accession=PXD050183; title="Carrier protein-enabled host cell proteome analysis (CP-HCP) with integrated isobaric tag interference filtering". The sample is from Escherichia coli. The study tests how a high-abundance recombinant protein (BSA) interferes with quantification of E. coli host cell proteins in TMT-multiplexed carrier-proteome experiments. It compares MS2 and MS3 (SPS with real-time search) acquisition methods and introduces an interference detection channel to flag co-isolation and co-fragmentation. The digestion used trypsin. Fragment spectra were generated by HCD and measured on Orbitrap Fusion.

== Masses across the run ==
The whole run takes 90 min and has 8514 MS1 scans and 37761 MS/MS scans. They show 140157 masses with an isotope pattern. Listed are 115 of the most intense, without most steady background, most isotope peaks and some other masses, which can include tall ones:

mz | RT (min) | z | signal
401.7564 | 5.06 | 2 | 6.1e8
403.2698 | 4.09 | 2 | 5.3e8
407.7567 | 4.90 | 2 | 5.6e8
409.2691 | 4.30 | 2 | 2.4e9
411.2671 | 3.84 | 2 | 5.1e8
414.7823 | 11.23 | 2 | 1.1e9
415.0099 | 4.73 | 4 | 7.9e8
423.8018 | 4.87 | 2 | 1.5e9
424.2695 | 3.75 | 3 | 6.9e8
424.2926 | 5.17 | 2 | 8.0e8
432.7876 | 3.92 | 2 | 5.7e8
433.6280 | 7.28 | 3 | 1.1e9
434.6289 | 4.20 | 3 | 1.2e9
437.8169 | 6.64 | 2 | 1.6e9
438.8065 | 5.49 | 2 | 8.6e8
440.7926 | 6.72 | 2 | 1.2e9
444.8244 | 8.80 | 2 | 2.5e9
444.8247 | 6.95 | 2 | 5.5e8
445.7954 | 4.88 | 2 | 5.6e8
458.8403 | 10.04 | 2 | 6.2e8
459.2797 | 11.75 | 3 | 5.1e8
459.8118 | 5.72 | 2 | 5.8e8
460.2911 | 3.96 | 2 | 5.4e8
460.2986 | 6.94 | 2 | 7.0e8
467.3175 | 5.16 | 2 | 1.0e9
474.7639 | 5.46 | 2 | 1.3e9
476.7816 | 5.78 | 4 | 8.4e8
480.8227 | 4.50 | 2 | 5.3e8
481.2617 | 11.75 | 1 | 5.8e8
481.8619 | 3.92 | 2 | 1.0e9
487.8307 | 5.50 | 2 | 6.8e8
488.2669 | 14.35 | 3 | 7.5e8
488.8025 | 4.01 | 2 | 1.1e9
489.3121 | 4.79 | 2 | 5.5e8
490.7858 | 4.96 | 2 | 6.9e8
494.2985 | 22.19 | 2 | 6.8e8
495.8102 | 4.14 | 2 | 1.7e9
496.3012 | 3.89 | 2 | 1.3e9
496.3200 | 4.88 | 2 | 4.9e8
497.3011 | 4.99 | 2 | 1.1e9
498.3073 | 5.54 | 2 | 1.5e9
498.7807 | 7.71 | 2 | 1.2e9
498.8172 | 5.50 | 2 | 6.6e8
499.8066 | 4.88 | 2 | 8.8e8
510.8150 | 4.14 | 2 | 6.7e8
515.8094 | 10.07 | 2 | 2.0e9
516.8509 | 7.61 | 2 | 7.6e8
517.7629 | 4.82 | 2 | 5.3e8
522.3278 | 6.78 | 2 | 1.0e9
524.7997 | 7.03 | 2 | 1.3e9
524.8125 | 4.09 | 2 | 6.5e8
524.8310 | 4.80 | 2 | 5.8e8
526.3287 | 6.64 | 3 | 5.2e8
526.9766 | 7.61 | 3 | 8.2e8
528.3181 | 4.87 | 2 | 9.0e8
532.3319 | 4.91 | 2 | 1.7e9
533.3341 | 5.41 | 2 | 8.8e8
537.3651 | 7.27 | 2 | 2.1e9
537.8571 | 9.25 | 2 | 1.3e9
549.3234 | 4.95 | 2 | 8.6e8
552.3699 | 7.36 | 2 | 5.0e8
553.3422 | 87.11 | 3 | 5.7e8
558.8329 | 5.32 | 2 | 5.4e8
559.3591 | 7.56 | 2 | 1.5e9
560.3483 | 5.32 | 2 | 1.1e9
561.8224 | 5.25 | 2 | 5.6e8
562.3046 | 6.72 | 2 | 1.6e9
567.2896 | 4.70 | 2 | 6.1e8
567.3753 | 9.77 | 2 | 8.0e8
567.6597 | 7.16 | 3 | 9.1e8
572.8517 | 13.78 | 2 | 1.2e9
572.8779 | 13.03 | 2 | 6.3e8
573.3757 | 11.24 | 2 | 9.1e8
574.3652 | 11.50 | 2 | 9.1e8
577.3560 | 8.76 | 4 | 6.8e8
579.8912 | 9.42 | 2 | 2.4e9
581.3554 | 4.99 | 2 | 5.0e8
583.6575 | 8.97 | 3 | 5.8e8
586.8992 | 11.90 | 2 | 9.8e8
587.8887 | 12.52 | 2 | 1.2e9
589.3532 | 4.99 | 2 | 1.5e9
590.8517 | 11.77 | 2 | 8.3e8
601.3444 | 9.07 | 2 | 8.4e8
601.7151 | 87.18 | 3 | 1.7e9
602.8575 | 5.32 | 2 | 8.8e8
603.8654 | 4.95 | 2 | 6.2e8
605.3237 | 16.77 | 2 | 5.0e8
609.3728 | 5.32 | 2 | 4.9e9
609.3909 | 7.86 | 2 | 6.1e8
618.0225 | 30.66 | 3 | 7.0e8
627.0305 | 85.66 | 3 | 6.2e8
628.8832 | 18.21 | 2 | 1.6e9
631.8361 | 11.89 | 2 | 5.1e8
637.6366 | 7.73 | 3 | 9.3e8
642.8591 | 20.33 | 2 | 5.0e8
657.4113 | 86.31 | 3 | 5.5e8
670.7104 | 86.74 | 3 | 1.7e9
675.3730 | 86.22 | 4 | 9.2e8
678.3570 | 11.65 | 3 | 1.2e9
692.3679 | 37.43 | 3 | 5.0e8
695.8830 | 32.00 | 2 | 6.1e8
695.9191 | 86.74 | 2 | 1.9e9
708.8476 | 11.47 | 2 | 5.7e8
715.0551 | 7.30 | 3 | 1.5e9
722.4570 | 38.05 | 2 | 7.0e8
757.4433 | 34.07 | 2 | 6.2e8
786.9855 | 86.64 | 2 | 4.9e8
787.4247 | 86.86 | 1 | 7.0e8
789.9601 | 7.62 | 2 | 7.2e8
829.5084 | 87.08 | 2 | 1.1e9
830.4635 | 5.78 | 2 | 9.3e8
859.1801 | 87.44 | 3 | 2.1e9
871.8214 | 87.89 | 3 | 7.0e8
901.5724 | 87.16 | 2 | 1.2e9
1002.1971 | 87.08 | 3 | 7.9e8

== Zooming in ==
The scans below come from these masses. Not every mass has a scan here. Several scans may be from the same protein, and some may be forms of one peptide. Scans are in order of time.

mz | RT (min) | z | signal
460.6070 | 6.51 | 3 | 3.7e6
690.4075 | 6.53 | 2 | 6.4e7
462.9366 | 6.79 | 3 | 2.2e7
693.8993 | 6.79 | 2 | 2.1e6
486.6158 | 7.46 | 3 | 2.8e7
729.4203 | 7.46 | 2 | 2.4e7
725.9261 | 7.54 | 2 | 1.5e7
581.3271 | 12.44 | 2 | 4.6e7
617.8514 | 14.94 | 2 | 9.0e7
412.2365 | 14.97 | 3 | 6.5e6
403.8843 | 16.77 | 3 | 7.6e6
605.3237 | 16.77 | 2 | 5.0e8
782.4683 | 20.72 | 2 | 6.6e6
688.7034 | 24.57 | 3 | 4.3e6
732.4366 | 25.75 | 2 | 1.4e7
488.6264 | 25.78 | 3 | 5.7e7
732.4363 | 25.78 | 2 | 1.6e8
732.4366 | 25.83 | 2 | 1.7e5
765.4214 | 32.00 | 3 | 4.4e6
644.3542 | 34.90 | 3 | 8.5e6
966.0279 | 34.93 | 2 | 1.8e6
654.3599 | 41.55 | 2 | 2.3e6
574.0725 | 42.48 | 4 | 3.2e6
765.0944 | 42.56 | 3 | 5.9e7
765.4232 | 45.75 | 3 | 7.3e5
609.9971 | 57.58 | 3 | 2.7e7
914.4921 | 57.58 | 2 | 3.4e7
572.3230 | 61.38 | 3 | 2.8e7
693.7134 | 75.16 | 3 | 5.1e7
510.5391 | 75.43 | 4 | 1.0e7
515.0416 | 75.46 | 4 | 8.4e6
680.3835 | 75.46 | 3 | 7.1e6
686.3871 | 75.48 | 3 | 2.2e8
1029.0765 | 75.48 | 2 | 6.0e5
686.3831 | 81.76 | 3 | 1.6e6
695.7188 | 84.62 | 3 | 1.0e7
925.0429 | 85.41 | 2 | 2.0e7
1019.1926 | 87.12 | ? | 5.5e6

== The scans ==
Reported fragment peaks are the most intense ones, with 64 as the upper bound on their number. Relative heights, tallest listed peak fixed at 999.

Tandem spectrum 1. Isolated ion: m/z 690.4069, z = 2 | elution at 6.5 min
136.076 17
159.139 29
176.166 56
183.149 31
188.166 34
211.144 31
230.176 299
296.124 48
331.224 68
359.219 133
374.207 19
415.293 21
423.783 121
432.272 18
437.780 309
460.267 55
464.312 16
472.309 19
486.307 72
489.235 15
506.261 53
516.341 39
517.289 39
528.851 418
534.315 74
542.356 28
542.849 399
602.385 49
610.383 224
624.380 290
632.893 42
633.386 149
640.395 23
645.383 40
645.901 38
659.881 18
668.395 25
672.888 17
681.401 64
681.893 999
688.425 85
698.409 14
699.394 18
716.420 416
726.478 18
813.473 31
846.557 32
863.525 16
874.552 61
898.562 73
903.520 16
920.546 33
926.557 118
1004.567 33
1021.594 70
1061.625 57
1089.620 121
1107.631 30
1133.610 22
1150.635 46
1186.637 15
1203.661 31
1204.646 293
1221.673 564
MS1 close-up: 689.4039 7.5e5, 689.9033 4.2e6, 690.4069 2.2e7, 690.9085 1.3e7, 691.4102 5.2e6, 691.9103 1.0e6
Candidate: (tmt)-ETGK(tmt)PIYN
Conf.: high, 99%
Marked peaks:
- immonium Y, 136.076
- y2+, 296.124
- a1+, 331.224
- b1+, 359.219
- int. GK(tmt), 415.293
- a2+, 432.272
- b4++, 437.780
- b2+, 460.267
- b5++, 486.307
- y4-NH3+, 489.235
- y4+, 506.261
- int. TGK(tmt), 516.341
- b3+, 517.289
- b6++, 542.849
- b7++, 624.380
- parent-H2O++, 681.401
- parent-NH3++, 681.893
- a4+, 846.557
- y5+, 863.525
- b4+, 874.552
- y6-NH3+, 903.520
- y6+, 920.546
- y7-NH3+, 1004.567
- y7+, 1021.594

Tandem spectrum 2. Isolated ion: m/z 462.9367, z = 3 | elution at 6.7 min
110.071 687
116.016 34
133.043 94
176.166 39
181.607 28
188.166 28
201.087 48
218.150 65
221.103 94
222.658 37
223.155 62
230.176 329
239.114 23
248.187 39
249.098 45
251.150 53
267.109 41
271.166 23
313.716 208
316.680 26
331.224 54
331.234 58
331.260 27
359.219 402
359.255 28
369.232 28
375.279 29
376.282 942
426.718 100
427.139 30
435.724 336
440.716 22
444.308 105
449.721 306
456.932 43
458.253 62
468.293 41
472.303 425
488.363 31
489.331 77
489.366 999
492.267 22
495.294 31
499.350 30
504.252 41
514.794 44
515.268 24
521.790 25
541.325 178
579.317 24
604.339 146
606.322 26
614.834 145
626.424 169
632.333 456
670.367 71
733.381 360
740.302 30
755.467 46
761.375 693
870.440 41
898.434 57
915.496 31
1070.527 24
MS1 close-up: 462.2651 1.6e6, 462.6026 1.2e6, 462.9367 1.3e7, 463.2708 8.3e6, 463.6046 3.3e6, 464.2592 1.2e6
Candidate: (tmt)-EIC(cam)EHLK(tmt)
Conf.: high, 99%
Marked peaks:
- immonium H, 110.071
- immonium C(cam), 133.043
- int. HL-CO, 223.155
- int. EH-CO, 239.114
- int. EH-H2O, 249.098
- int. HL, 251.150
- int. EH, 267.109
- y3++, 313.716
- a1+, 331.224
- b1+, 359.219
- y1-NH3+, 359.255
- y4-H2O++, 369.232
- y1+, 376.282
- b5-H2O++, 440.716
- a2+, 444.308
- b5++, 449.721
- parent-H2O+++, 456.932
- y5++, 458.253
- b2+, 472.303
- y2+, 489.366
- y6++, 514.794
- a3+, 604.339
- y3+, 626.424
- b3+, 632.333
- a4+, 733.381
- y4+, 755.467
- b4+, 761.375
- a5+, 870.440
- b5+, 898.434
- y5+, 915.496

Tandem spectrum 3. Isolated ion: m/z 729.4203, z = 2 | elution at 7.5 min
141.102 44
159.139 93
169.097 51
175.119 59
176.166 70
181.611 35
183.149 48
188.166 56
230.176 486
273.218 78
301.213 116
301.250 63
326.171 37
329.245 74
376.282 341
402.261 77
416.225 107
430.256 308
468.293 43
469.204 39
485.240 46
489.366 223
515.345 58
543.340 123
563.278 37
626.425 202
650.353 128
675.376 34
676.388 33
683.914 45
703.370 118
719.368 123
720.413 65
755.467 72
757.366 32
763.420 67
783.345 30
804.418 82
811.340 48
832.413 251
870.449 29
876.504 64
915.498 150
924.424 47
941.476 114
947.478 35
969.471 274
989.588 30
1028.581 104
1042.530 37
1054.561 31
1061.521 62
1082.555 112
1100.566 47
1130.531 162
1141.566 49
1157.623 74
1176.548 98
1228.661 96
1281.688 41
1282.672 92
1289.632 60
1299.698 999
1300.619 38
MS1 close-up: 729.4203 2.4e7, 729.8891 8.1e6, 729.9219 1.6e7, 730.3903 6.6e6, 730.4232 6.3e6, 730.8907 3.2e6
Against scan 2, this peptide measures about 71.04 Da heavier. The peaks in common include that scan's y1+, y2+, y3+, y4+ and y5+. Shifted by that mass: scan 2's b1+ to 430.256 (b2+ here), b2+ to 543.340 (b3+ here), b3+ to 703.370 (b4+ here), b4+ to 832.413 (b5+ here), b5+ to 969.471 (b6+ here).
Candidate: (tmt)-AEIC(cam)EHLK(tmt)
Conf.: high, 99%
Marked peaks:
- a1+, 273.218
- b1+, 301.213
- y1+, 376.282
- a2+, 402.261
- b2+, 430.256
- b6++, 485.240
- y2+, 489.366
- a3+, 515.345
- b3+, 543.340
- y3+, 626.425
- a4+, 675.376
- b4+, 703.370
- parent-H2O++, 720.413
- y4+, 755.467
- a5+, 804.418
- b5+, 832.413
- y5+, 915.498
- a6+, 941.476
- b6+, 969.471
- y6+, 1028.581
- a7+, 1054.561
- b7+, 1082.555
- y7+, 1157.623

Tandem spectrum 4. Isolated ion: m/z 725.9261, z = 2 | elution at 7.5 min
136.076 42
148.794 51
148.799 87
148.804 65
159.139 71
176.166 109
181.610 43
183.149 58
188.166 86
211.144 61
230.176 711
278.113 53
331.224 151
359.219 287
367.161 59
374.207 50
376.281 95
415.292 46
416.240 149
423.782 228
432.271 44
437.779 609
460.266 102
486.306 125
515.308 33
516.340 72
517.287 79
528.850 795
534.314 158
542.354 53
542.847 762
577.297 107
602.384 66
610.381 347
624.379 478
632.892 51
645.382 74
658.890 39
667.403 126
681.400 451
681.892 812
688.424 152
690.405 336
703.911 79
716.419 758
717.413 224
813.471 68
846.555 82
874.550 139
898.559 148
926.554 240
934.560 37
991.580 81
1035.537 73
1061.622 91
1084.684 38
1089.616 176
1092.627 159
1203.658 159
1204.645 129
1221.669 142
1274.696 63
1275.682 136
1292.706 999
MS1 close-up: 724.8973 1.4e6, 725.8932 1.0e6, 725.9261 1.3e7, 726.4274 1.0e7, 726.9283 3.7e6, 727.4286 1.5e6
Against scan 1, this peptide measures about 71.04 Da heavier. The peaks in common include that scan's b1+, b2+, b3+, b4+, b4++, b5++, b6++ and b7++. Shifted by that mass: that scan's y2+ to 367.161 (y3+ here), y4+ to 577.297 (y5+ here), y5+ to 934.560 (y6+ here), y6+ to 991.580 (y7+ here), y7+ to 1092.627 (y8+ here).
Candidate: (tmt)-ETGK(tmt)PIYNA
Conf.: high, 99%
Marked peaks:
- immonium Y, 136.076
- a1+, 331.224
- b1+, 359.219
- y3+, 367.161
- a2+, 432.271
- b4++, 437.779
- b2+, 460.266
- b5++, 486.306
- int. TGK(tmt), 516.340
- b3+, 517.287
- b6++, 542.847
- y5+, 577.297
- b7++, 624.379
- b8++, 681.400
- parent-NH3++, 717.413
- a4+, 846.555
- b4+, 874.550
- y6+, 934.560
- y7+, 991.580
- b6+, 1084.684
- y8+, 1092.627

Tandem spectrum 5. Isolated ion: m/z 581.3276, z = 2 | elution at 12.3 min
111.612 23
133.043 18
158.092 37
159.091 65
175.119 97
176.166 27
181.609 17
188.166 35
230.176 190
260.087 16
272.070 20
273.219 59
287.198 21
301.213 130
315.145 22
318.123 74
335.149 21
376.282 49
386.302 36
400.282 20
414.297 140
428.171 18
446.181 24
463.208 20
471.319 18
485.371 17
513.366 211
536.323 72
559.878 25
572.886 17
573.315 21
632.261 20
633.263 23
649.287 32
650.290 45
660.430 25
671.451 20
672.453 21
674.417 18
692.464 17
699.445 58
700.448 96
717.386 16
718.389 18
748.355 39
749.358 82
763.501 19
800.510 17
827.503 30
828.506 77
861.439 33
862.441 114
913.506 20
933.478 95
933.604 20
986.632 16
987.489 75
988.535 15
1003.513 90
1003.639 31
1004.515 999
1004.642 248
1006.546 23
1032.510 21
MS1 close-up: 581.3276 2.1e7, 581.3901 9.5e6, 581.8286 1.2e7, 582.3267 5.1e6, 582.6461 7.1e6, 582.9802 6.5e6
Candidate: (tmt)-AIVWQC(cam)R
Conf.: high, 99%
Marked peaks:
- immonium C(cam), 133.043
- y1-NH3+, 158.092
- immonium W, 159.091
- y1+, 175.119
- y2-NH3+, 318.123
- y2+, 335.149
- y3-NH3+, 446.181
- y3+, 463.208
- y4-NH3+, 632.261
- y4+, 649.287
- b4+, 699.445
- y5+, 748.355
- b5+, 827.503
- y6+, 861.439

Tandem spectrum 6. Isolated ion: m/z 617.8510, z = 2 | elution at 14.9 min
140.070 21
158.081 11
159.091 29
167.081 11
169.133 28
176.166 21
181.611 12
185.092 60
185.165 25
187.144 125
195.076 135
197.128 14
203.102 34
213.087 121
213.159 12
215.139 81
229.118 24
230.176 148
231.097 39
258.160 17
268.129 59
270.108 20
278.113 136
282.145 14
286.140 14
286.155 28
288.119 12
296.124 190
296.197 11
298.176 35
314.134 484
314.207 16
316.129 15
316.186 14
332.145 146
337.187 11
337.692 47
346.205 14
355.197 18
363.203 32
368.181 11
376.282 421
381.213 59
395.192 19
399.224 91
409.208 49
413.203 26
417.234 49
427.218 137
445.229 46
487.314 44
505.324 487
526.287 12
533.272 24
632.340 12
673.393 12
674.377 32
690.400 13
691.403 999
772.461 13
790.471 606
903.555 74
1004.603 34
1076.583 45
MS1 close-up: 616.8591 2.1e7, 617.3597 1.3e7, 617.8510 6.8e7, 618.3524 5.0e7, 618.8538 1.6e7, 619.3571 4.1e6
Candidate: ETTIVWEK(tmt)
Conf.: high, 99%
Marked peaks:
- immonium W, 159.091
- int. IV-CO, 185.165
- int. TI-CO, 187.144
- int. TI-H2O, 197.128
- a2+, 203.102
- b2-H2O+, 213.087
- int. IV, 213.159
- int. TI, 215.139
- b2+, 231.097
- int. VW-CO, 258.160
- int. VW, 286.155
- int. TIV-H2O, 296.197
- int. TTI-H2O, 298.176
- b3-H2O+, 314.134
- int. TIV, 314.207
- int. WE, 316.129
- int. TTI, 316.186
- b3+, 332.145
- y1+, 376.282
- a4+, 417.234
- b4-H2O+, 427.218
- b4+, 445.229
- y2-H2O+, 487.314
- y2+, 505.324
- b5-H2O+, 526.287
- y3-H2O+, 673.393
- y3-NH3+, 674.377
- y3+, 691.403
- y4-H2O+, 772.461
- y4+, 790.471
- y5+, 903.555
- y6+, 1004.603

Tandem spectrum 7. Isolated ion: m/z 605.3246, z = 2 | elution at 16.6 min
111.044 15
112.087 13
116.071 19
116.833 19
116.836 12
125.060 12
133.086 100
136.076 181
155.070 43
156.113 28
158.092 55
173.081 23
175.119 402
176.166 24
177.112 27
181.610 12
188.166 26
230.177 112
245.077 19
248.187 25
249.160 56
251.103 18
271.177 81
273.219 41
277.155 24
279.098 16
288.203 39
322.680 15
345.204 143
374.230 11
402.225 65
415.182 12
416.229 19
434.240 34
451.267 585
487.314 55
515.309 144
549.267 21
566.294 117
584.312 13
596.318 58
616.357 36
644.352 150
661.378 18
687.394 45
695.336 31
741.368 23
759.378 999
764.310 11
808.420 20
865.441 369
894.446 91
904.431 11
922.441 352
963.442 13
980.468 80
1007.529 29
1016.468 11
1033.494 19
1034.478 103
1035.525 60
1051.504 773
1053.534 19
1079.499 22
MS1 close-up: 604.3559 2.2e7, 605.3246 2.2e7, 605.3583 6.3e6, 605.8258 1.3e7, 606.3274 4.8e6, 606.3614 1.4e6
Candidate: (tmt)-DGLEDYIR
Conf.: high, 99%
Marked peaks:
- immonium R-NH3, 112.087
- immonium Y, 136.076
- y1-NH3+, 158.092
- y1+, 175.119
- int. ED, 245.077
- int. YI-CO, 249.160
- int. DY-CO, 251.103
- y2-NH3+, 271.177
- int. YI, 277.155
- int. DY, 279.098
- y2+, 288.203
- b1+, 345.204
- a2+, 374.230
- b2+, 402.225
- int. GLED, 415.182
- y3-NH3+, 434.240
- y3+, 451.267
- a3+, 487.314
- b3+, 515.309
- y4-NH3+, 549.267
- y4+, 566.294
- parent-H2O++, 596.318
- b4+, 644.352
- y5+, 695.336
- b5-H2O+, 741.368
- b5+, 759.378
- y6+, 808.420
- y7+, 865.441
- a6+, 894.446
- b6-H2O+, 904.431
- b6+, 922.441
- a7+, 1007.529
- b7+, 1035.525

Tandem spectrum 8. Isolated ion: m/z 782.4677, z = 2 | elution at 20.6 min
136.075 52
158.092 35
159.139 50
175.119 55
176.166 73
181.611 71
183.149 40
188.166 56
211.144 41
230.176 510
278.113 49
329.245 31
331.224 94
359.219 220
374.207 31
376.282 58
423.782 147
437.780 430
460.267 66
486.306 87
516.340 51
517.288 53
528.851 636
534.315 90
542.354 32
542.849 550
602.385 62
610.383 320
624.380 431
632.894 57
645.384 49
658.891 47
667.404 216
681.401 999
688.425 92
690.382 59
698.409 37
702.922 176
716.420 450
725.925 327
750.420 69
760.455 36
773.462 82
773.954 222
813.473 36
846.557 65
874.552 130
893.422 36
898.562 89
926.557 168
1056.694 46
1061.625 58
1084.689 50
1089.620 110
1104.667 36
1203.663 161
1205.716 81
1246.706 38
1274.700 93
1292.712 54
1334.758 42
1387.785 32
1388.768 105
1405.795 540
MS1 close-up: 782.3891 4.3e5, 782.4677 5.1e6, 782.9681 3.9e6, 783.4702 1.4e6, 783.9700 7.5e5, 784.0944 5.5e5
Relative to scan 4, the neutral mass is about 113.08 Da heavier. Shared peaks include that scan's b2+, b3+, b4+, b5++, b6+, b6++, b7++ and b8++. Shifted by that mass: that scan's y5+ to 690.382 (y6+ here), y7+ to 1104.667 (y8+ here), y8+ to 1205.716 (y9+ here).
Candidate: (tmt)-ETGK(tmt)PIYNAI
Conf.: high, 99%
Marked peaks:
- immonium Y, 136.075
- a1+, 331.224
- b1+, 359.219
- b2+, 460.267
- b5++, 486.306
- int. TGK(tmt), 516.340
- b3+, 517.288
- b6++, 542.849
- b7++, 624.380
- b8++, 681.401
- y6+, 690.382
- parent-H2O++, 773.462
- parent-NH3++, 773.954
- a4+, 846.557
- b4+, 874.552
- a6+, 1056.694
- b6+, 1084.689
- y8+, 1104.667
- y9+, 1205.716

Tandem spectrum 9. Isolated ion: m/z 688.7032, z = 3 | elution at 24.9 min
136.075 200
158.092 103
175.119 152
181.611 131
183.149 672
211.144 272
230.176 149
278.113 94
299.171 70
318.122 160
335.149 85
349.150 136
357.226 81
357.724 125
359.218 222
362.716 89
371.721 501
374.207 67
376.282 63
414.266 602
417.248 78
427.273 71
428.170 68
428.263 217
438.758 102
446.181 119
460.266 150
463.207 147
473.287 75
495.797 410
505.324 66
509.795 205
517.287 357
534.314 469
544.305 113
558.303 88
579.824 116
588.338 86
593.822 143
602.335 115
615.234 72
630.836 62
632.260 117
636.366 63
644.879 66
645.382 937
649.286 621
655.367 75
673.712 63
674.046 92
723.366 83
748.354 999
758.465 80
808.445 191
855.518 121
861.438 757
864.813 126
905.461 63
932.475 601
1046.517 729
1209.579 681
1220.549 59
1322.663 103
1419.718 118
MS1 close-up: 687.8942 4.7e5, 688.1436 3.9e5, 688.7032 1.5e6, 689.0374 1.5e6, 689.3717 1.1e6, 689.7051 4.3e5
Relative to scan 5, the neutral mass is about 902.45 Da heavier. The peaks in common include that scan's y1+, y2+, y3+, y4+, y5+ and y6+.
Candidate: ETGK(tmt)PIYNAIVWQC(cam)R
Conf.: high, 99%
Marked peaks:
- immonium Y, 136.075
- y1-NH3+, 158.092
- y1+, 175.119
- int. PI-CO, 183.149
- int. PI, 211.144
- int. YN, 278.113
- int. NAI, 299.171
- y2-NH3+, 318.122
- y2+, 335.149
- int. YNA, 349.150
- b5-H2O++, 362.716
- b5++, 371.721
- int. PIY, 374.207
- b6++, 428.263
- y3-NH3+, 446.181
- y3+, 463.207
- b7++, 509.795
- b8-NH3++, 558.303
- b9-NH3++, 593.822
- b9++, 602.335
- y4-NH3+, 632.260
- b4+, 645.382
- y4+, 649.286
- y5+, 748.354
- b6+, 855.518
- y6+, 861.438
- y7+, 932.475
- y8+, 1046.517
- y9+, 1209.579
- y10+, 1322.663
- y11+, 1419.718

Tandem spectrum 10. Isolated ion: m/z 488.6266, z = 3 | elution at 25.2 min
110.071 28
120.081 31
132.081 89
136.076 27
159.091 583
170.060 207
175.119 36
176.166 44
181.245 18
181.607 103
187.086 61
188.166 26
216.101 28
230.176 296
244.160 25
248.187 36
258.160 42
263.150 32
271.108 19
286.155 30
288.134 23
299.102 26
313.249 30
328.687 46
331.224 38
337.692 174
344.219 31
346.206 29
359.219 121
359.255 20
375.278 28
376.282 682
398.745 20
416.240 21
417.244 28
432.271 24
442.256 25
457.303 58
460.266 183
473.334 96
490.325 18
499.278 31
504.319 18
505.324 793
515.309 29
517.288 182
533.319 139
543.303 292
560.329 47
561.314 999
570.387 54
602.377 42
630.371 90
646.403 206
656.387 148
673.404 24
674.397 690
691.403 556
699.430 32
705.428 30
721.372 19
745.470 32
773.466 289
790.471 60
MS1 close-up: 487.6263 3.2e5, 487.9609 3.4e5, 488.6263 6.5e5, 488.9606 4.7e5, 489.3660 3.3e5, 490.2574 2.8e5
Against scan 6, this peptide measures about 229.17 Da heavier. The peaks in common include scan 6's y1+, y2+, y3+ and y4+. Shifted by that mass: scan 6's b2+ to 460.266, b3+ to 561.314, b4+ to 674.397.
Candidate: (tmt)-ETTIVWEK(tmt)
Conf.: high, 99%
Marked peaks:
- immonium W, 159.091
- y2-H2O++, 244.160
- a1+, 331.224
- y3-NH3++, 337.692
- y3++, 346.206
- b1+, 359.219
- y1-NH3+, 359.255
- y1+, 376.282
- a2+, 432.271
- b2-H2O+, 442.256
- b2+, 460.266
- y2+, 505.324
- a3+, 533.319
- b3-H2O+, 543.303
- b3+, 561.314
- a4+, 646.403
- b4-H2O+, 656.387
- y3-H2O+, 673.404
- b4+, 674.397
- y3+, 691.403
- a5+, 745.470
- b5+, 773.466
- y4+, 790.471

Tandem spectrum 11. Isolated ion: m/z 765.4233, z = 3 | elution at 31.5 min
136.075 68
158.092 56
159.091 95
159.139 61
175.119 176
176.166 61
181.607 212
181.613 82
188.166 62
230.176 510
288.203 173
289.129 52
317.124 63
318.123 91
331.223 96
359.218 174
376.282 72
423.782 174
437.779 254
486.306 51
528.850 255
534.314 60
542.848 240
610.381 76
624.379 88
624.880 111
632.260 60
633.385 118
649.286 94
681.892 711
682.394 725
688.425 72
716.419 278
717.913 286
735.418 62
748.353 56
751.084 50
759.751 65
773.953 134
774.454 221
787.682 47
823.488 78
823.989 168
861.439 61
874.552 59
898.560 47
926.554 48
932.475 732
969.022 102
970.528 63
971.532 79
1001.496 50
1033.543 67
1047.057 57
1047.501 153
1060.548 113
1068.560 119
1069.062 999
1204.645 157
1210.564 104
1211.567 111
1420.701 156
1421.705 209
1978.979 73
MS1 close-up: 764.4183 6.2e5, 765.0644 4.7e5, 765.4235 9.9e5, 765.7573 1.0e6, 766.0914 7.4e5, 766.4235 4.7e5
Relative to scan 9, this peptide measures about 230.16 Da heavier. Shared peaks include that scan's y1+, y4+, y5+, y6+ and y7+.
Candidate: (tmt)-ETGK(tmt)PIYN(deam)AIVWQC(cam)R
Conf.: high, 99%
Marked peaks:
- immonium Y, 136.075
- y1-NH3+, 158.092
- immonium W, 159.091
- y1+, 175.119
- y2-NH3+, 318.123
- a1+, 331.223
- b1+, 359.218
- b4++, 437.779
- b5++, 486.306
- b6++, 542.848
- b7++, 624.379
- b7++ isotope, 624.880
- y4-NH3+, 632.260
- y4+, 649.286
- b8++, 681.892
- b8++ isotope, 682.394
- y5+, 748.353
- parent-NH3+++, 759.751
- b10++, 773.953
- b10++ isotope, 774.454
- b11++, 823.488
- y6+, 861.439
- b4+, 874.552
- y7+, 932.475
- b13-H2O++, 971.532
- y8+, 1047.501
- b14++, 1060.548
- y9+, 1210.564
- y9+ isotope, 1211.567
- y11+, 1420.701
- y11+ isotope, 1421.705

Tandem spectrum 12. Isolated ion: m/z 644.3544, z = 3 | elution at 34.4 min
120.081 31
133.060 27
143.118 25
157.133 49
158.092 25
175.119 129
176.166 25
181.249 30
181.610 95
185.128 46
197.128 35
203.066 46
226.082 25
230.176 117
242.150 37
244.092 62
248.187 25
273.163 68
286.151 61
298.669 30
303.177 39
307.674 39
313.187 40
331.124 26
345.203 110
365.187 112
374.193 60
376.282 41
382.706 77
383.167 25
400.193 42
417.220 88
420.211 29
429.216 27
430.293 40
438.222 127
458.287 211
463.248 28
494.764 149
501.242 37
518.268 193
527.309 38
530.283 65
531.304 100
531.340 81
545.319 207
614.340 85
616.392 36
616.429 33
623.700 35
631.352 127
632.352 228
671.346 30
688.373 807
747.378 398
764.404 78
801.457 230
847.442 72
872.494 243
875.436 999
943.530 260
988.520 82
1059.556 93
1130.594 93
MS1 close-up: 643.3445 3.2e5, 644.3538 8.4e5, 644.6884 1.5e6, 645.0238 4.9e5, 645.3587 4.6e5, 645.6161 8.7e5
Candidate: (tmt)-DISSDQIAAIGITNQR
Conf.: high, 99%
Marked peaks:
- int. IA-CO, 157.133
- y1-NH3+, 158.092
- y1+, 175.119
- int. IA, 185.128
- int. SD, 203.066
- int. QI, 242.150
- int. DQ, 244.092
- y2-NH3+, 286.151
- y2+, 303.177
- int. QIA, 313.187
- int. SDQ, 331.124
- b1+, 345.203
- y3-NH3+, 400.193
- y3+, 417.220
- a2+, 430.293
- b2+, 458.287
- y4-NH3+, 501.242
- y4+, 518.268
- b3-H2O+, 527.309
- b3+, 545.319
- b4-H2O+, 614.340
- y5+, 631.352
- b4+, 632.352
- y6-NH3+, 671.346
- y6+, 688.373
- b5+, 747.378
- y7+, 801.457
- a6+, 847.442
- y8+, 872.494
- b6+, 875.436
- y9+, 943.530
- b7+, 988.520
- b8+, 1059.556
- b9+, 1130.594

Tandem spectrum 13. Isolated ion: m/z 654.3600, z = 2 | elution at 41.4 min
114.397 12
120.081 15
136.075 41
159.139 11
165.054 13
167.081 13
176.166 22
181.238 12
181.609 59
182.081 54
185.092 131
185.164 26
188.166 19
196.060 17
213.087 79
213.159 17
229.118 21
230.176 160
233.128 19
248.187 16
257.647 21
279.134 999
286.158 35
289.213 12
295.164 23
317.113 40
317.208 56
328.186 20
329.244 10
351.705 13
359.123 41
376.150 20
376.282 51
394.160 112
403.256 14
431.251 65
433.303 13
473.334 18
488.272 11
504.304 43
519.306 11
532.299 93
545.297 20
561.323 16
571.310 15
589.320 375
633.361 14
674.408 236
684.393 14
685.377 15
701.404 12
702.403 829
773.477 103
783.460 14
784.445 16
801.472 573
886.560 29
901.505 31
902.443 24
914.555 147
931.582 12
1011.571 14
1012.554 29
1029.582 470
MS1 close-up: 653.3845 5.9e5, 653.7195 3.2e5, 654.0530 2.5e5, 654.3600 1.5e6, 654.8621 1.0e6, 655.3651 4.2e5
Candidate: (tmt)-SNTGLVIDPY
Conf.: high, 99%
Marked peaks:
- immonium Y, 136.075
- y1+, 182.081
- int. DP-CO, 185.092
- int. LV-CO, 185.164
- int. DP, 213.087
- int. LV, 213.159
- int. ID, 229.118
- y2+, 279.134
- a1+, 289.213
- b1+, 317.208
- int. VID, 328.186
- y3-H2O+, 376.150
- y3+, 394.160
- a2+, 403.256
- b2+, 431.251
- a3+, 504.304
- b3+, 532.299
- a4+, 561.323
- b4-H2O+, 571.310
- b4+, 589.320
- a5+, 674.408
- b5-H2O+, 684.393
- b5-NH3+, 685.377
- y6-H2O+, 701.404
- b5+, 702.403
- a6+, 773.477
- b6-H2O+, 783.460
- b6-NH3+, 784.445
- b6+, 801.472
- a7+, 886.560
- b7+, 914.555
- b8-H2O+, 1011.571
- b8-NH3+, 1012.554
- b8+, 1029.582

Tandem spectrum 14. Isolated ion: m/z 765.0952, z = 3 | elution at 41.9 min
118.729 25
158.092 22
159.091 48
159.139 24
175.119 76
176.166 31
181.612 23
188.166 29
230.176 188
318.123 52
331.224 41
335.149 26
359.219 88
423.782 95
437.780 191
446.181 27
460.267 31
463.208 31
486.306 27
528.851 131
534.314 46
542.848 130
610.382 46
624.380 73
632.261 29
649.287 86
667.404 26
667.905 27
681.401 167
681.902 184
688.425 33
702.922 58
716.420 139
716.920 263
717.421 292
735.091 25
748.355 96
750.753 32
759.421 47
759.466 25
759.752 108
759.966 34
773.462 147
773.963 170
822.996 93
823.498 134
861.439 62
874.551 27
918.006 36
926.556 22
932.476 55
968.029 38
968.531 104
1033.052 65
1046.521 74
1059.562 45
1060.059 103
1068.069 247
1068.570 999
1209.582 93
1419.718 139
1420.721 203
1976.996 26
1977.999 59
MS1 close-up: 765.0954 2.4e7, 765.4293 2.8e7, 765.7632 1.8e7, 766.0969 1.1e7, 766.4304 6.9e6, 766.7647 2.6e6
Relative to scan 9, this peptide measures about 229.18 Da heavier. The peaks in common include scan 9's y3+, y4+, y5+, y6+, y7+, y8+, y9+ and y11+. Moved by the same mass, divided by the ion's charge: scan 9's b4+ to 874.551, b5++ to 486.306, b6++ to 542.848, b7++ to 624.380, b9++ to 716.920.
Candidate: (tmt)-ETGK(tmt)PIYNAIVWQC(cam)R
Conf.: high, 99%
Marked peaks:
- y1-NH3+, 158.092
- immonium W, 159.091
- y1+, 175.119
- y2-NH3+, 318.123
- a1+, 331.224
- y2+, 335.149
- b1+, 359.219
- b4++, 437.780
- y3-NH3+, 446.181
- b2+, 460.267
- y3+, 463.208
- b5++, 486.306
- b6++, 542.848
- b7++, 624.380
- y4-NH3+, 632.261
- y4+, 649.287
- b8++, 681.401
- b8++ isotope, 681.902
- b9++, 716.920
- b9++ isotope, 717.421
- y5+, 748.355
- parent-NH3+++, 759.421
- parent-NH3+++ isotope, 759.752
- b10++, 773.462
- b10++ isotope, 773.963
- b11++, 822.996
- b11++ isotope, 823.498
- y6+, 861.439
- b4+, 874.551
- y7+, 932.476
- y14++, 968.029
- y8+, 1046.521
- b14++, 1060.059
- y9+, 1209.582
- y11+, 1419.718
- y11+ isotope, 1420.721

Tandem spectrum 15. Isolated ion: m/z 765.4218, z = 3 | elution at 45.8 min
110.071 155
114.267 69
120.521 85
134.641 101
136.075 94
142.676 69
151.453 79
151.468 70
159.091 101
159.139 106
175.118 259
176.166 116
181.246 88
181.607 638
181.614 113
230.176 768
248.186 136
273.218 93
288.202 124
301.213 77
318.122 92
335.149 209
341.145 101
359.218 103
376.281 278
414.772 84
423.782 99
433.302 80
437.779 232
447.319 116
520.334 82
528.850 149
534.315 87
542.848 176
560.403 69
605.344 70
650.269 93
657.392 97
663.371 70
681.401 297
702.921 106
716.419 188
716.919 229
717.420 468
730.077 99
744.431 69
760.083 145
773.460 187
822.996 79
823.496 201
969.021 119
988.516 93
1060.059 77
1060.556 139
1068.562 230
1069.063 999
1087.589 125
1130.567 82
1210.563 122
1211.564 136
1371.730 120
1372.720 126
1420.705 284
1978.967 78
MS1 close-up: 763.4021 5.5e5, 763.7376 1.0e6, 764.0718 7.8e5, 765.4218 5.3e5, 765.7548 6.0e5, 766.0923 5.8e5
The same precursor as scan 11, but 14 min later. A modification may sit on another residue here, which would move the fragments between the two sites. Shared peaks include scan 11's b1+, b4++, b6++, b14++, y1+, y9+ and y11+.
Candidate: (tmt)-ETGK(tmt)PIYNAIVWQ(deam)C(cam)R
Conf.: high, 98%
Marked peaks:
- immonium Y, 136.075
- immonium W, 159.091
- y1+, 175.118
- y2-NH3+, 318.122
- y2+, 335.149
- b1+, 359.218
- b4++, 437.779
- b6++, 542.848
- y4+, 650.269
- b8++, 681.401
- b9++, 716.919
- b10++, 773.460
- b11++, 822.996
- b14++, 1060.556
- y9+, 1210.563
- y9+ isotope, 1211.564
- y11+, 1420.705

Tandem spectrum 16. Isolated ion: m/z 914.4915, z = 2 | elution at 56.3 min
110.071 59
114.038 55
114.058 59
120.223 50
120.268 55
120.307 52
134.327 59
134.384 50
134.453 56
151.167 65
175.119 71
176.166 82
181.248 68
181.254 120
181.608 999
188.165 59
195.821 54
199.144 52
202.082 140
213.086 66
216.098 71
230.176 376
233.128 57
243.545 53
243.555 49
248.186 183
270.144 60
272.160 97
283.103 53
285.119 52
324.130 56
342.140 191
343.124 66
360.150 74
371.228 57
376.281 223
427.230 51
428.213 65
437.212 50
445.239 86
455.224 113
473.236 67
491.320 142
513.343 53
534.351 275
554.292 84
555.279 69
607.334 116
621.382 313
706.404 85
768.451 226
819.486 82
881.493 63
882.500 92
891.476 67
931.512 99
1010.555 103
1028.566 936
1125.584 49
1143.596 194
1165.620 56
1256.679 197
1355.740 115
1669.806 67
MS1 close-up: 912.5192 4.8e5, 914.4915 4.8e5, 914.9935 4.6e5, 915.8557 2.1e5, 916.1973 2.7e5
Candidate: SNTGLVIDPYFSGTK(tmt)
Conf.: high, 99%
Marked peaks:
- b2+, 202.082
- int. DP, 213.086
- int. NT, 216.098
- int. TGL, 272.160
- b3-H2O+, 285.119
- b4-H2O+, 342.140
- b4-NH3+, 343.124
- b4+, 360.150
- int. TGLV, 371.228
- y1+, 376.281
- a5+, 445.239
- b5-H2O+, 455.224
- b5+, 473.236
- y3+, 534.351
- b6-H2O+, 554.292
- b6-NH3+, 555.279
- y4+, 621.382
- y5+, 768.451
- y6+, 931.512
- y7-H2O+, 1010.555
- y7+, 1028.566
- y8-H2O+, 1125.584
- y8+, 1143.596
- y9+, 1256.679
- y10+, 1355.740

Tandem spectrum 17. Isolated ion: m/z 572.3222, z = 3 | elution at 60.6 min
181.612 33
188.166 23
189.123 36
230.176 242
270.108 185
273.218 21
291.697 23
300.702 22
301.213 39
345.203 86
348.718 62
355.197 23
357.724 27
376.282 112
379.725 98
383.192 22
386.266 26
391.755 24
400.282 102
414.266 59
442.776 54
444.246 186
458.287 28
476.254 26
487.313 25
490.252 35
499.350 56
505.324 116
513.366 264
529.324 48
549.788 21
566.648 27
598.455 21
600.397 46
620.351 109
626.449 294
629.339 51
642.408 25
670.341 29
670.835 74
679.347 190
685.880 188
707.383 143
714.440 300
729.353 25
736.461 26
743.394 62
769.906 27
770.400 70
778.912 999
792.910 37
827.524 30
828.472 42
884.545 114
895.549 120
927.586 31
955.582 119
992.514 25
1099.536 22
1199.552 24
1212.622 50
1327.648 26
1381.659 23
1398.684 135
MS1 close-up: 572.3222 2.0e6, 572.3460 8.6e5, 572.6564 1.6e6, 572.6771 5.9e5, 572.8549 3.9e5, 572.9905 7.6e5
Candidate: unassigned

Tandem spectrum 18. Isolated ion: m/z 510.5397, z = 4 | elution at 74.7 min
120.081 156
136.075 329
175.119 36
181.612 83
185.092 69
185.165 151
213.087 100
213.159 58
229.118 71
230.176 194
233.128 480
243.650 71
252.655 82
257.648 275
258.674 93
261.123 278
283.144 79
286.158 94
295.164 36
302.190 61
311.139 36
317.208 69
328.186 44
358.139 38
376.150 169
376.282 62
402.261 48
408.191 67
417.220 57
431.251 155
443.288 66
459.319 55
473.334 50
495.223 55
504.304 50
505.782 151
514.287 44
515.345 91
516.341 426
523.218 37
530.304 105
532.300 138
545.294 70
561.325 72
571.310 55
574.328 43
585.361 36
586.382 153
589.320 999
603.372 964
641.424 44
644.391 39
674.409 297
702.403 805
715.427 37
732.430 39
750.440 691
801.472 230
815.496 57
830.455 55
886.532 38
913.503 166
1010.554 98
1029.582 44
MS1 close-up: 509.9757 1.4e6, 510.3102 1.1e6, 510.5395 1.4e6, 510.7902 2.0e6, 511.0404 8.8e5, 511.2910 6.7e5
Compared with scan 13, this peptide measures about 731.42 Da heavier. The peaks in common include that scan's b1+, b2+, b3+, b4+, b5+, b6+ and b8+. Shifted by that mass: scan 13's y1+ to 913.503 (y6+ here), y2+ to 1010.554 (y7+ here).
Candidate: (tmt)-SNTGLVIDPYFSGT(-h2o)K(tmt)
Conf.: fairly high, 90%
Marked peaks:
- immonium F, 120.081
- immonium Y, 136.075
- y3++, 258.674
- y4++, 302.190
- b1+, 317.208
- y1+, 376.282
- b2+, 431.251
- y2+, 459.319
- a3+, 504.304
- y7++, 505.782
- b3-H2O+, 514.287
- y3+, 516.341
- b3+, 532.300
- a4+, 561.325
- b4-H2O+, 571.310
- y4-H2O+, 585.361
- b4+, 589.320
- y4+, 603.372
- a5+, 674.409
- b5+, 702.403
- y5-H2O+, 732.430
- y5+, 750.440
- b6+, 801.472
- y6+, 913.503
- y7+, 1010.554
- b8+, 1029.582

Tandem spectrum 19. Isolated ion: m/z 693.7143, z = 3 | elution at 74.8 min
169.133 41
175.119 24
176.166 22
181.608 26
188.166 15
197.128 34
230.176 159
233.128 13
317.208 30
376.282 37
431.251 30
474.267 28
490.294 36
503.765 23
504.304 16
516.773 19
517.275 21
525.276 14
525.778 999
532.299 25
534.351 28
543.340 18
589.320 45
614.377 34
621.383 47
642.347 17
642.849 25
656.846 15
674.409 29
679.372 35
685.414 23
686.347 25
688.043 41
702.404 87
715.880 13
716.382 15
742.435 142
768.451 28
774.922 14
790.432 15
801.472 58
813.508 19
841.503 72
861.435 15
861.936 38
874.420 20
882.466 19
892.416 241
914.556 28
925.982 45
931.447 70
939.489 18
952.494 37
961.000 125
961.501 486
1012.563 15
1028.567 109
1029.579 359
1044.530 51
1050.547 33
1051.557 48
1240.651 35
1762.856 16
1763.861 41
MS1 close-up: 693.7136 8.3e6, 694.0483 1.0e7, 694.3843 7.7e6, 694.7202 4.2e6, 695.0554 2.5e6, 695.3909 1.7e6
Compared with scan 16, this peptide measures about 251.15 Da heavier. The peaks in common include scan 16's y1+, y3+, y4+, y5+ and y7+.
Candidate: (tmt)-SNTGLVIDPYFSGTK(tmt) and a sodium ion in place of a proton (+21.982 Da), position not fixed by the fragments
Conf.: fairly high, 90%
Marked peaks:
- b1+, 317.208
- y1+, 376.282
- b2+, 431.251
- a3+, 504.304
- b3+, 532.299
- y3+, 534.351
- b4+, 589.320
- y4+, 621.383
- a5+, 674.409
- parent-NH3+++, 688.043
- b5+, 702.404
- y5+, 768.451
- b6+, 801.472
- b7+, 914.556
- y7+, 1028.567
- b8+, 1051.557

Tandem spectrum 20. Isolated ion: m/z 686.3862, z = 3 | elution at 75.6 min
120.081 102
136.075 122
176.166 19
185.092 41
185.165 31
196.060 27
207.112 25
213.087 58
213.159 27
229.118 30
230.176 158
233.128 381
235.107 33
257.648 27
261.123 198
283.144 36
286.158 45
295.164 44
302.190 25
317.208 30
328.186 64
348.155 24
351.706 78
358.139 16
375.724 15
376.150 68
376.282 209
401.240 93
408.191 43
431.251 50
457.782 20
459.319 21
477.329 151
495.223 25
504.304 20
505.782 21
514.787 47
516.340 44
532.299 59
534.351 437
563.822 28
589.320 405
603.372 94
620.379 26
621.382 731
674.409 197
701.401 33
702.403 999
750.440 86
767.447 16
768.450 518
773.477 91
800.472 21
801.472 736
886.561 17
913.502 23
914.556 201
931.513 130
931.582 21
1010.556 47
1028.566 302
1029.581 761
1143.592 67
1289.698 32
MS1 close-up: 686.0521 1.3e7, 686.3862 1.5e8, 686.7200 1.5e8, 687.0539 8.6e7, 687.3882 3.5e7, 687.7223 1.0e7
Relative to scan 16, the neutral mass is about 229.17 Da heavier. Recurring here: that scan's y1+, y3+, y4+, y5+, y6+, y7+ and y8+. Moved by the same mass: that scan's b2+ to 431.251, b4+ to 589.320, b5+ to 702.403.
Candidate: (tmt)-SNTGLVIDPYFSGTK(tmt)
Conf.: high, 99%
Marked peaks:
- immonium F, 120.081
- immonium Y, 136.075
- int. DP-CO, 185.092
- int. LV-CO, 185.165
- int. FS-CO, 207.112
- int. DP, 213.087
- int. LV, 213.159
- int. ID, 229.118
- int. PY-CO, 233.128
- int. FS, 235.107
- int. PY, 261.123
- y4-H2O++, 302.190
- b1+, 317.208
- int. VID, 328.186
- y5-H2O++, 375.724
- int. DPY, 376.150
- y1+, 376.282
- int. PYF, 408.191
- b2+, 431.251
- y2-H2O+, 459.319
- y2+, 477.329
- int. PYFS, 495.223
- a3+, 504.304
- y7-H2O++, 505.782
- y7++, 514.787
- y3-H2O+, 516.340
- b3+, 532.299
- y3+, 534.351
- b4+, 589.320
- y4-H2O+, 603.372
- y4+, 621.382
- a5+, 674.409
- b5+, 702.403
- y5-H2O+, 750.440
- y5+, 768.450
- a6+, 773.477
- b6+, 801.472
- a7+, 886.561
- y6-H2O+, 913.502
- b7+, 914.556
- y6+, 931.513
- y7-H2O+, 1010.556
- y7+, 1028.566
- b8+, 1029.581
- y8+, 1143.592
- b10+, 1289.698

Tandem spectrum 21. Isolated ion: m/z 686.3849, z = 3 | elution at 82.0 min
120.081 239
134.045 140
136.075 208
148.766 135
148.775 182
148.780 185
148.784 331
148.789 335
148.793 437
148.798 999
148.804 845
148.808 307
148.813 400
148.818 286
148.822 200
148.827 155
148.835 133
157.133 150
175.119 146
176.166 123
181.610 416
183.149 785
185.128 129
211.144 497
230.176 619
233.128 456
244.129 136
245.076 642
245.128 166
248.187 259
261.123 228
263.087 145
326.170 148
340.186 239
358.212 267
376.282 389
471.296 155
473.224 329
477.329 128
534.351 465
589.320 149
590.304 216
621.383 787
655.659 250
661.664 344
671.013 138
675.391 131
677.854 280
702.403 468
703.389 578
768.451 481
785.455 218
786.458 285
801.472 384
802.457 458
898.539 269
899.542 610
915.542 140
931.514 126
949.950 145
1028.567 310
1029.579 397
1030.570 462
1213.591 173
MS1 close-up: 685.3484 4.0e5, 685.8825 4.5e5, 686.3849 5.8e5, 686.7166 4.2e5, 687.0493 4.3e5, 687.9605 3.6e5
The same precursor as scan 20, but 6 min later. Shared peaks include scan 20's b8+, y1+, y2+, y3+, y4+, y5+, y6+ and y7+.
Candidate: (tmt)-SNTGLVIDPYFSGTK(tmt)
Conf.: high, 99%
Marked peaks:
- immonium F, 120.081
- immonium Y, 136.075
- y1+, 376.282
- y2+, 477.329
- y3+, 534.351
- b4+, 589.320
- y4+, 621.383
- b5+, 702.403
- y5+, 768.451
- b6+, 801.472
- y6+, 931.514
- y7+, 1028.567
- b8+, 1029.579

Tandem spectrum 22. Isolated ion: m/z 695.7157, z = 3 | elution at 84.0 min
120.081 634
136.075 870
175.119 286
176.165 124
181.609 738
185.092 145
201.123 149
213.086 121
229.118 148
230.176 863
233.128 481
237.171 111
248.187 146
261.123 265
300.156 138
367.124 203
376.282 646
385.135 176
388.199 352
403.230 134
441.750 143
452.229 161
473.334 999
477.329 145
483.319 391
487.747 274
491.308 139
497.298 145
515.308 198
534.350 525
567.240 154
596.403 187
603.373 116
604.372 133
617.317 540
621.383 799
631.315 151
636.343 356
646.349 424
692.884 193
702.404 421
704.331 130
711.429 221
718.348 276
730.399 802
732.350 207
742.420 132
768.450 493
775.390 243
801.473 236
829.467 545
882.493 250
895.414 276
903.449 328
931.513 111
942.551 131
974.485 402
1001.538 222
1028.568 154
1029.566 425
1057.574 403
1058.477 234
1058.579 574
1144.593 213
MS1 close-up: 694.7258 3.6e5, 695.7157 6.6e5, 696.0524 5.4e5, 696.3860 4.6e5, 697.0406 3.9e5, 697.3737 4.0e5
Candidate: (tmt)-S(fo)NTGLVIDPYFSGTK(tmt)
Conf.: low, 45%
Other candidates: (tmt)-SNT(fo)GLVIDPYFSGTK(tmt) [low, 40%]
These differ only in where the modification sits.
Marked peaks (first sequence):
- immonium F, 120.081
- immonium Y, 136.075
- y1+, 376.282
- y2+, 477.329
- y3+, 534.350
- y4-H2O+, 603.373
- b4+, 617.317
- y4+, 621.383
- a5+, 702.404
- b5+, 730.399
- y5+, 768.450
- a6+, 801.473
- b6+, 829.467
- y6+, 931.513
- b7+, 942.551
- y7+, 1028.568
- b8+, 1057.574

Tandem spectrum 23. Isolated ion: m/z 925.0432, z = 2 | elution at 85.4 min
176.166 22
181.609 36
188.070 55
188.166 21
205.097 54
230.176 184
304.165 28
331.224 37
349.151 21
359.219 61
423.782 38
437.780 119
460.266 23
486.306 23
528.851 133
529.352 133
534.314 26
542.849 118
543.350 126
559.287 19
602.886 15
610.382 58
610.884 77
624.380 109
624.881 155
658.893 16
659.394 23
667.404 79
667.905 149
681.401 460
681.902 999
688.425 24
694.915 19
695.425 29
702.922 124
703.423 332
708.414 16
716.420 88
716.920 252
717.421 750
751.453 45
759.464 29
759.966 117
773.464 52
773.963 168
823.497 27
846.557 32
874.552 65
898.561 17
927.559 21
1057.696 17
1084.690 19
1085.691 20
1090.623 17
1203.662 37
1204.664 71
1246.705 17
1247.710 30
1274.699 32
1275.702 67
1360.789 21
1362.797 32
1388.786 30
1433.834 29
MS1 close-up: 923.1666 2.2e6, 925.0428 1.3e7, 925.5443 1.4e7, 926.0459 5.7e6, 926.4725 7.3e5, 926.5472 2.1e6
Against scan 8, the neutral mass is about 285.15 Da heavier. Shared peaks include scan 8's b1+, b2+, b4+, b6+, b6++, b7++ and b8++.
Candidate: (tmt)-ETGK(tmt)PIYNAIVW
Conf.: high, 99%
Marked peaks:
- y1+, 205.097
- y2+, 304.165
- a1+, 331.224
- b1+, 359.219
- b2+, 460.266
- b6++, 542.849
- b6++ isotope, 543.350
- b7++, 624.380
- b7++ isotope, 624.881
- b8++, 681.401
- y10++, 695.425
- b9-NH3++, 708.414
- b9++, 716.920
- b10++, 773.464
- a4+, 846.557
- b4+, 874.552
- b6+, 1084.690
- b6+ isotope, 1085.691

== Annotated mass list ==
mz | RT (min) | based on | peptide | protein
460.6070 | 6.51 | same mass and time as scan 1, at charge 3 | (tmt)-ETGK(tmt)PIYN | glpK
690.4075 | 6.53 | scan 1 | (tmt)-ETGK(tmt)PIYN | glpK
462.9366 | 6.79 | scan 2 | (tmt)-EIC(cam)EHLK(tmt) | glpK
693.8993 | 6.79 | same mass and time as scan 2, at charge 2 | (tmt)-EIC(cam)EHLK(tmt) | glpK
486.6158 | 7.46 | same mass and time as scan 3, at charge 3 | (tmt)-AEIC(cam)EHLK(tmt) | glpK
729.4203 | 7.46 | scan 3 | (tmt)-AEIC(cam)EHLK(tmt) | glpK
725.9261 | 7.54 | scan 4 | (tmt)-ETGK(tmt)PIYNA | glpK
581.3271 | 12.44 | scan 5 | (tmt)-AIVWQC(cam)R | glpK
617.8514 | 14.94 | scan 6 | ETTIVWEK(tmt) | glpK
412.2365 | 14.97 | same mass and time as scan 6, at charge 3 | ETTIVWEK(tmt) | glpK
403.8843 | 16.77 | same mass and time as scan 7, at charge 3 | (tmt)-DGLEDYIR | glpK
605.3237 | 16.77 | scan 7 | (tmt)-DGLEDYIR | glpK
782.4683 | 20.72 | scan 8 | (tmt)-ETGK(tmt)PIYNAI | glpK
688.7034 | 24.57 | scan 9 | ETGK(tmt)PIYNAIVWQC(cam)R | glpK
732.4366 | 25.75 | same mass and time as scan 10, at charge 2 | (tmt)-ETTIVWEK(tmt) | glpK
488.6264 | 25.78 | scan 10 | (tmt)-ETTIVWEK(tmt) | glpK
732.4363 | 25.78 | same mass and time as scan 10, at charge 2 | (tmt)-ETTIVWEK(tmt) | glpK
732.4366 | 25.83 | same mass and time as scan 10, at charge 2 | (tmt)-ETTIVWEK(tmt) | glpK
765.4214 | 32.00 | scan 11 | (tmt)-ETGK(tmt)PIYN(deam)AIVWQC(cam)R | glpK
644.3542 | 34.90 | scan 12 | (tmt)-DISSDQIAAIGITNQR | glpK
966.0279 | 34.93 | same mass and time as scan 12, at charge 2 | (tmt)-DISSDQIAAIGITNQR | glpK
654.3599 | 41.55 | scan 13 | (tmt)-SNTGLVIDPY | glpK
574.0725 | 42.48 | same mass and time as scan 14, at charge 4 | (tmt)-ETGK(tmt)PIYNAIVWQC(cam)R | glpK
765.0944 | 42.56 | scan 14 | (tmt)-ETGK(tmt)PIYNAIVWQC(cam)R | glpK
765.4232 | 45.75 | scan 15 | (tmt)-ETGK(tmt)PIYNAIVWQ(deam)C(cam)R | glpK
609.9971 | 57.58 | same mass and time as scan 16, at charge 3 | SNTGLVIDPYFSGTK(tmt) | glpK
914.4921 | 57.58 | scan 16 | SNTGLVIDPYFSGTK(tmt) | glpK
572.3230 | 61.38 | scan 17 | not assigned | -
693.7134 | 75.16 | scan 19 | (tmt)-SNTGLVIDPYFSGTK(tmt) with a sodium ion in place of a proton (+21.982 Da) (unlocalised) | glpK
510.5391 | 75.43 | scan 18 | (tmt)-SNTGLVIDPYFSGT(-h2o)K(tmt) | glpK
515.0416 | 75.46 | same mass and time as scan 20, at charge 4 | (tmt)-SNTGLVIDPYFSGTK(tmt) | glpK
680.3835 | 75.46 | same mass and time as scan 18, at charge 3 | (tmt)-SNTGLVIDPYFSGT(-h2o)K(tmt) | glpK
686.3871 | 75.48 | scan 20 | (tmt)-SNTGLVIDPYFSGTK(tmt) | glpK
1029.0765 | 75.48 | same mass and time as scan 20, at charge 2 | (tmt)-SNTGLVIDPYFSGTK(tmt) | glpK
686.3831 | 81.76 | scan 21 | (tmt)-SNTGLVIDPYFSGTK(tmt) | glpK
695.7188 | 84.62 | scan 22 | (tmt)-S(fo)NTGLVIDPYFSGTK(tmt) (site uncertain) | glpK
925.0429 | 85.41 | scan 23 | (tmt)-ETGK(tmt)PIYNAIVW | glpK
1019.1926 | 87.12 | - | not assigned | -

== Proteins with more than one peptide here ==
- Scans 1, 2, 3, 4, 5, 6, 7, 8, 9, 10, 11, 12, 13, 14, 15, 16, 18, 19, 20, 21, 22 and 23: 13 peptides of Glycerol kinase (glpK, P0A6F4). These scans cover residues 69-107, 110-117 and 119-141 of its 502 residues.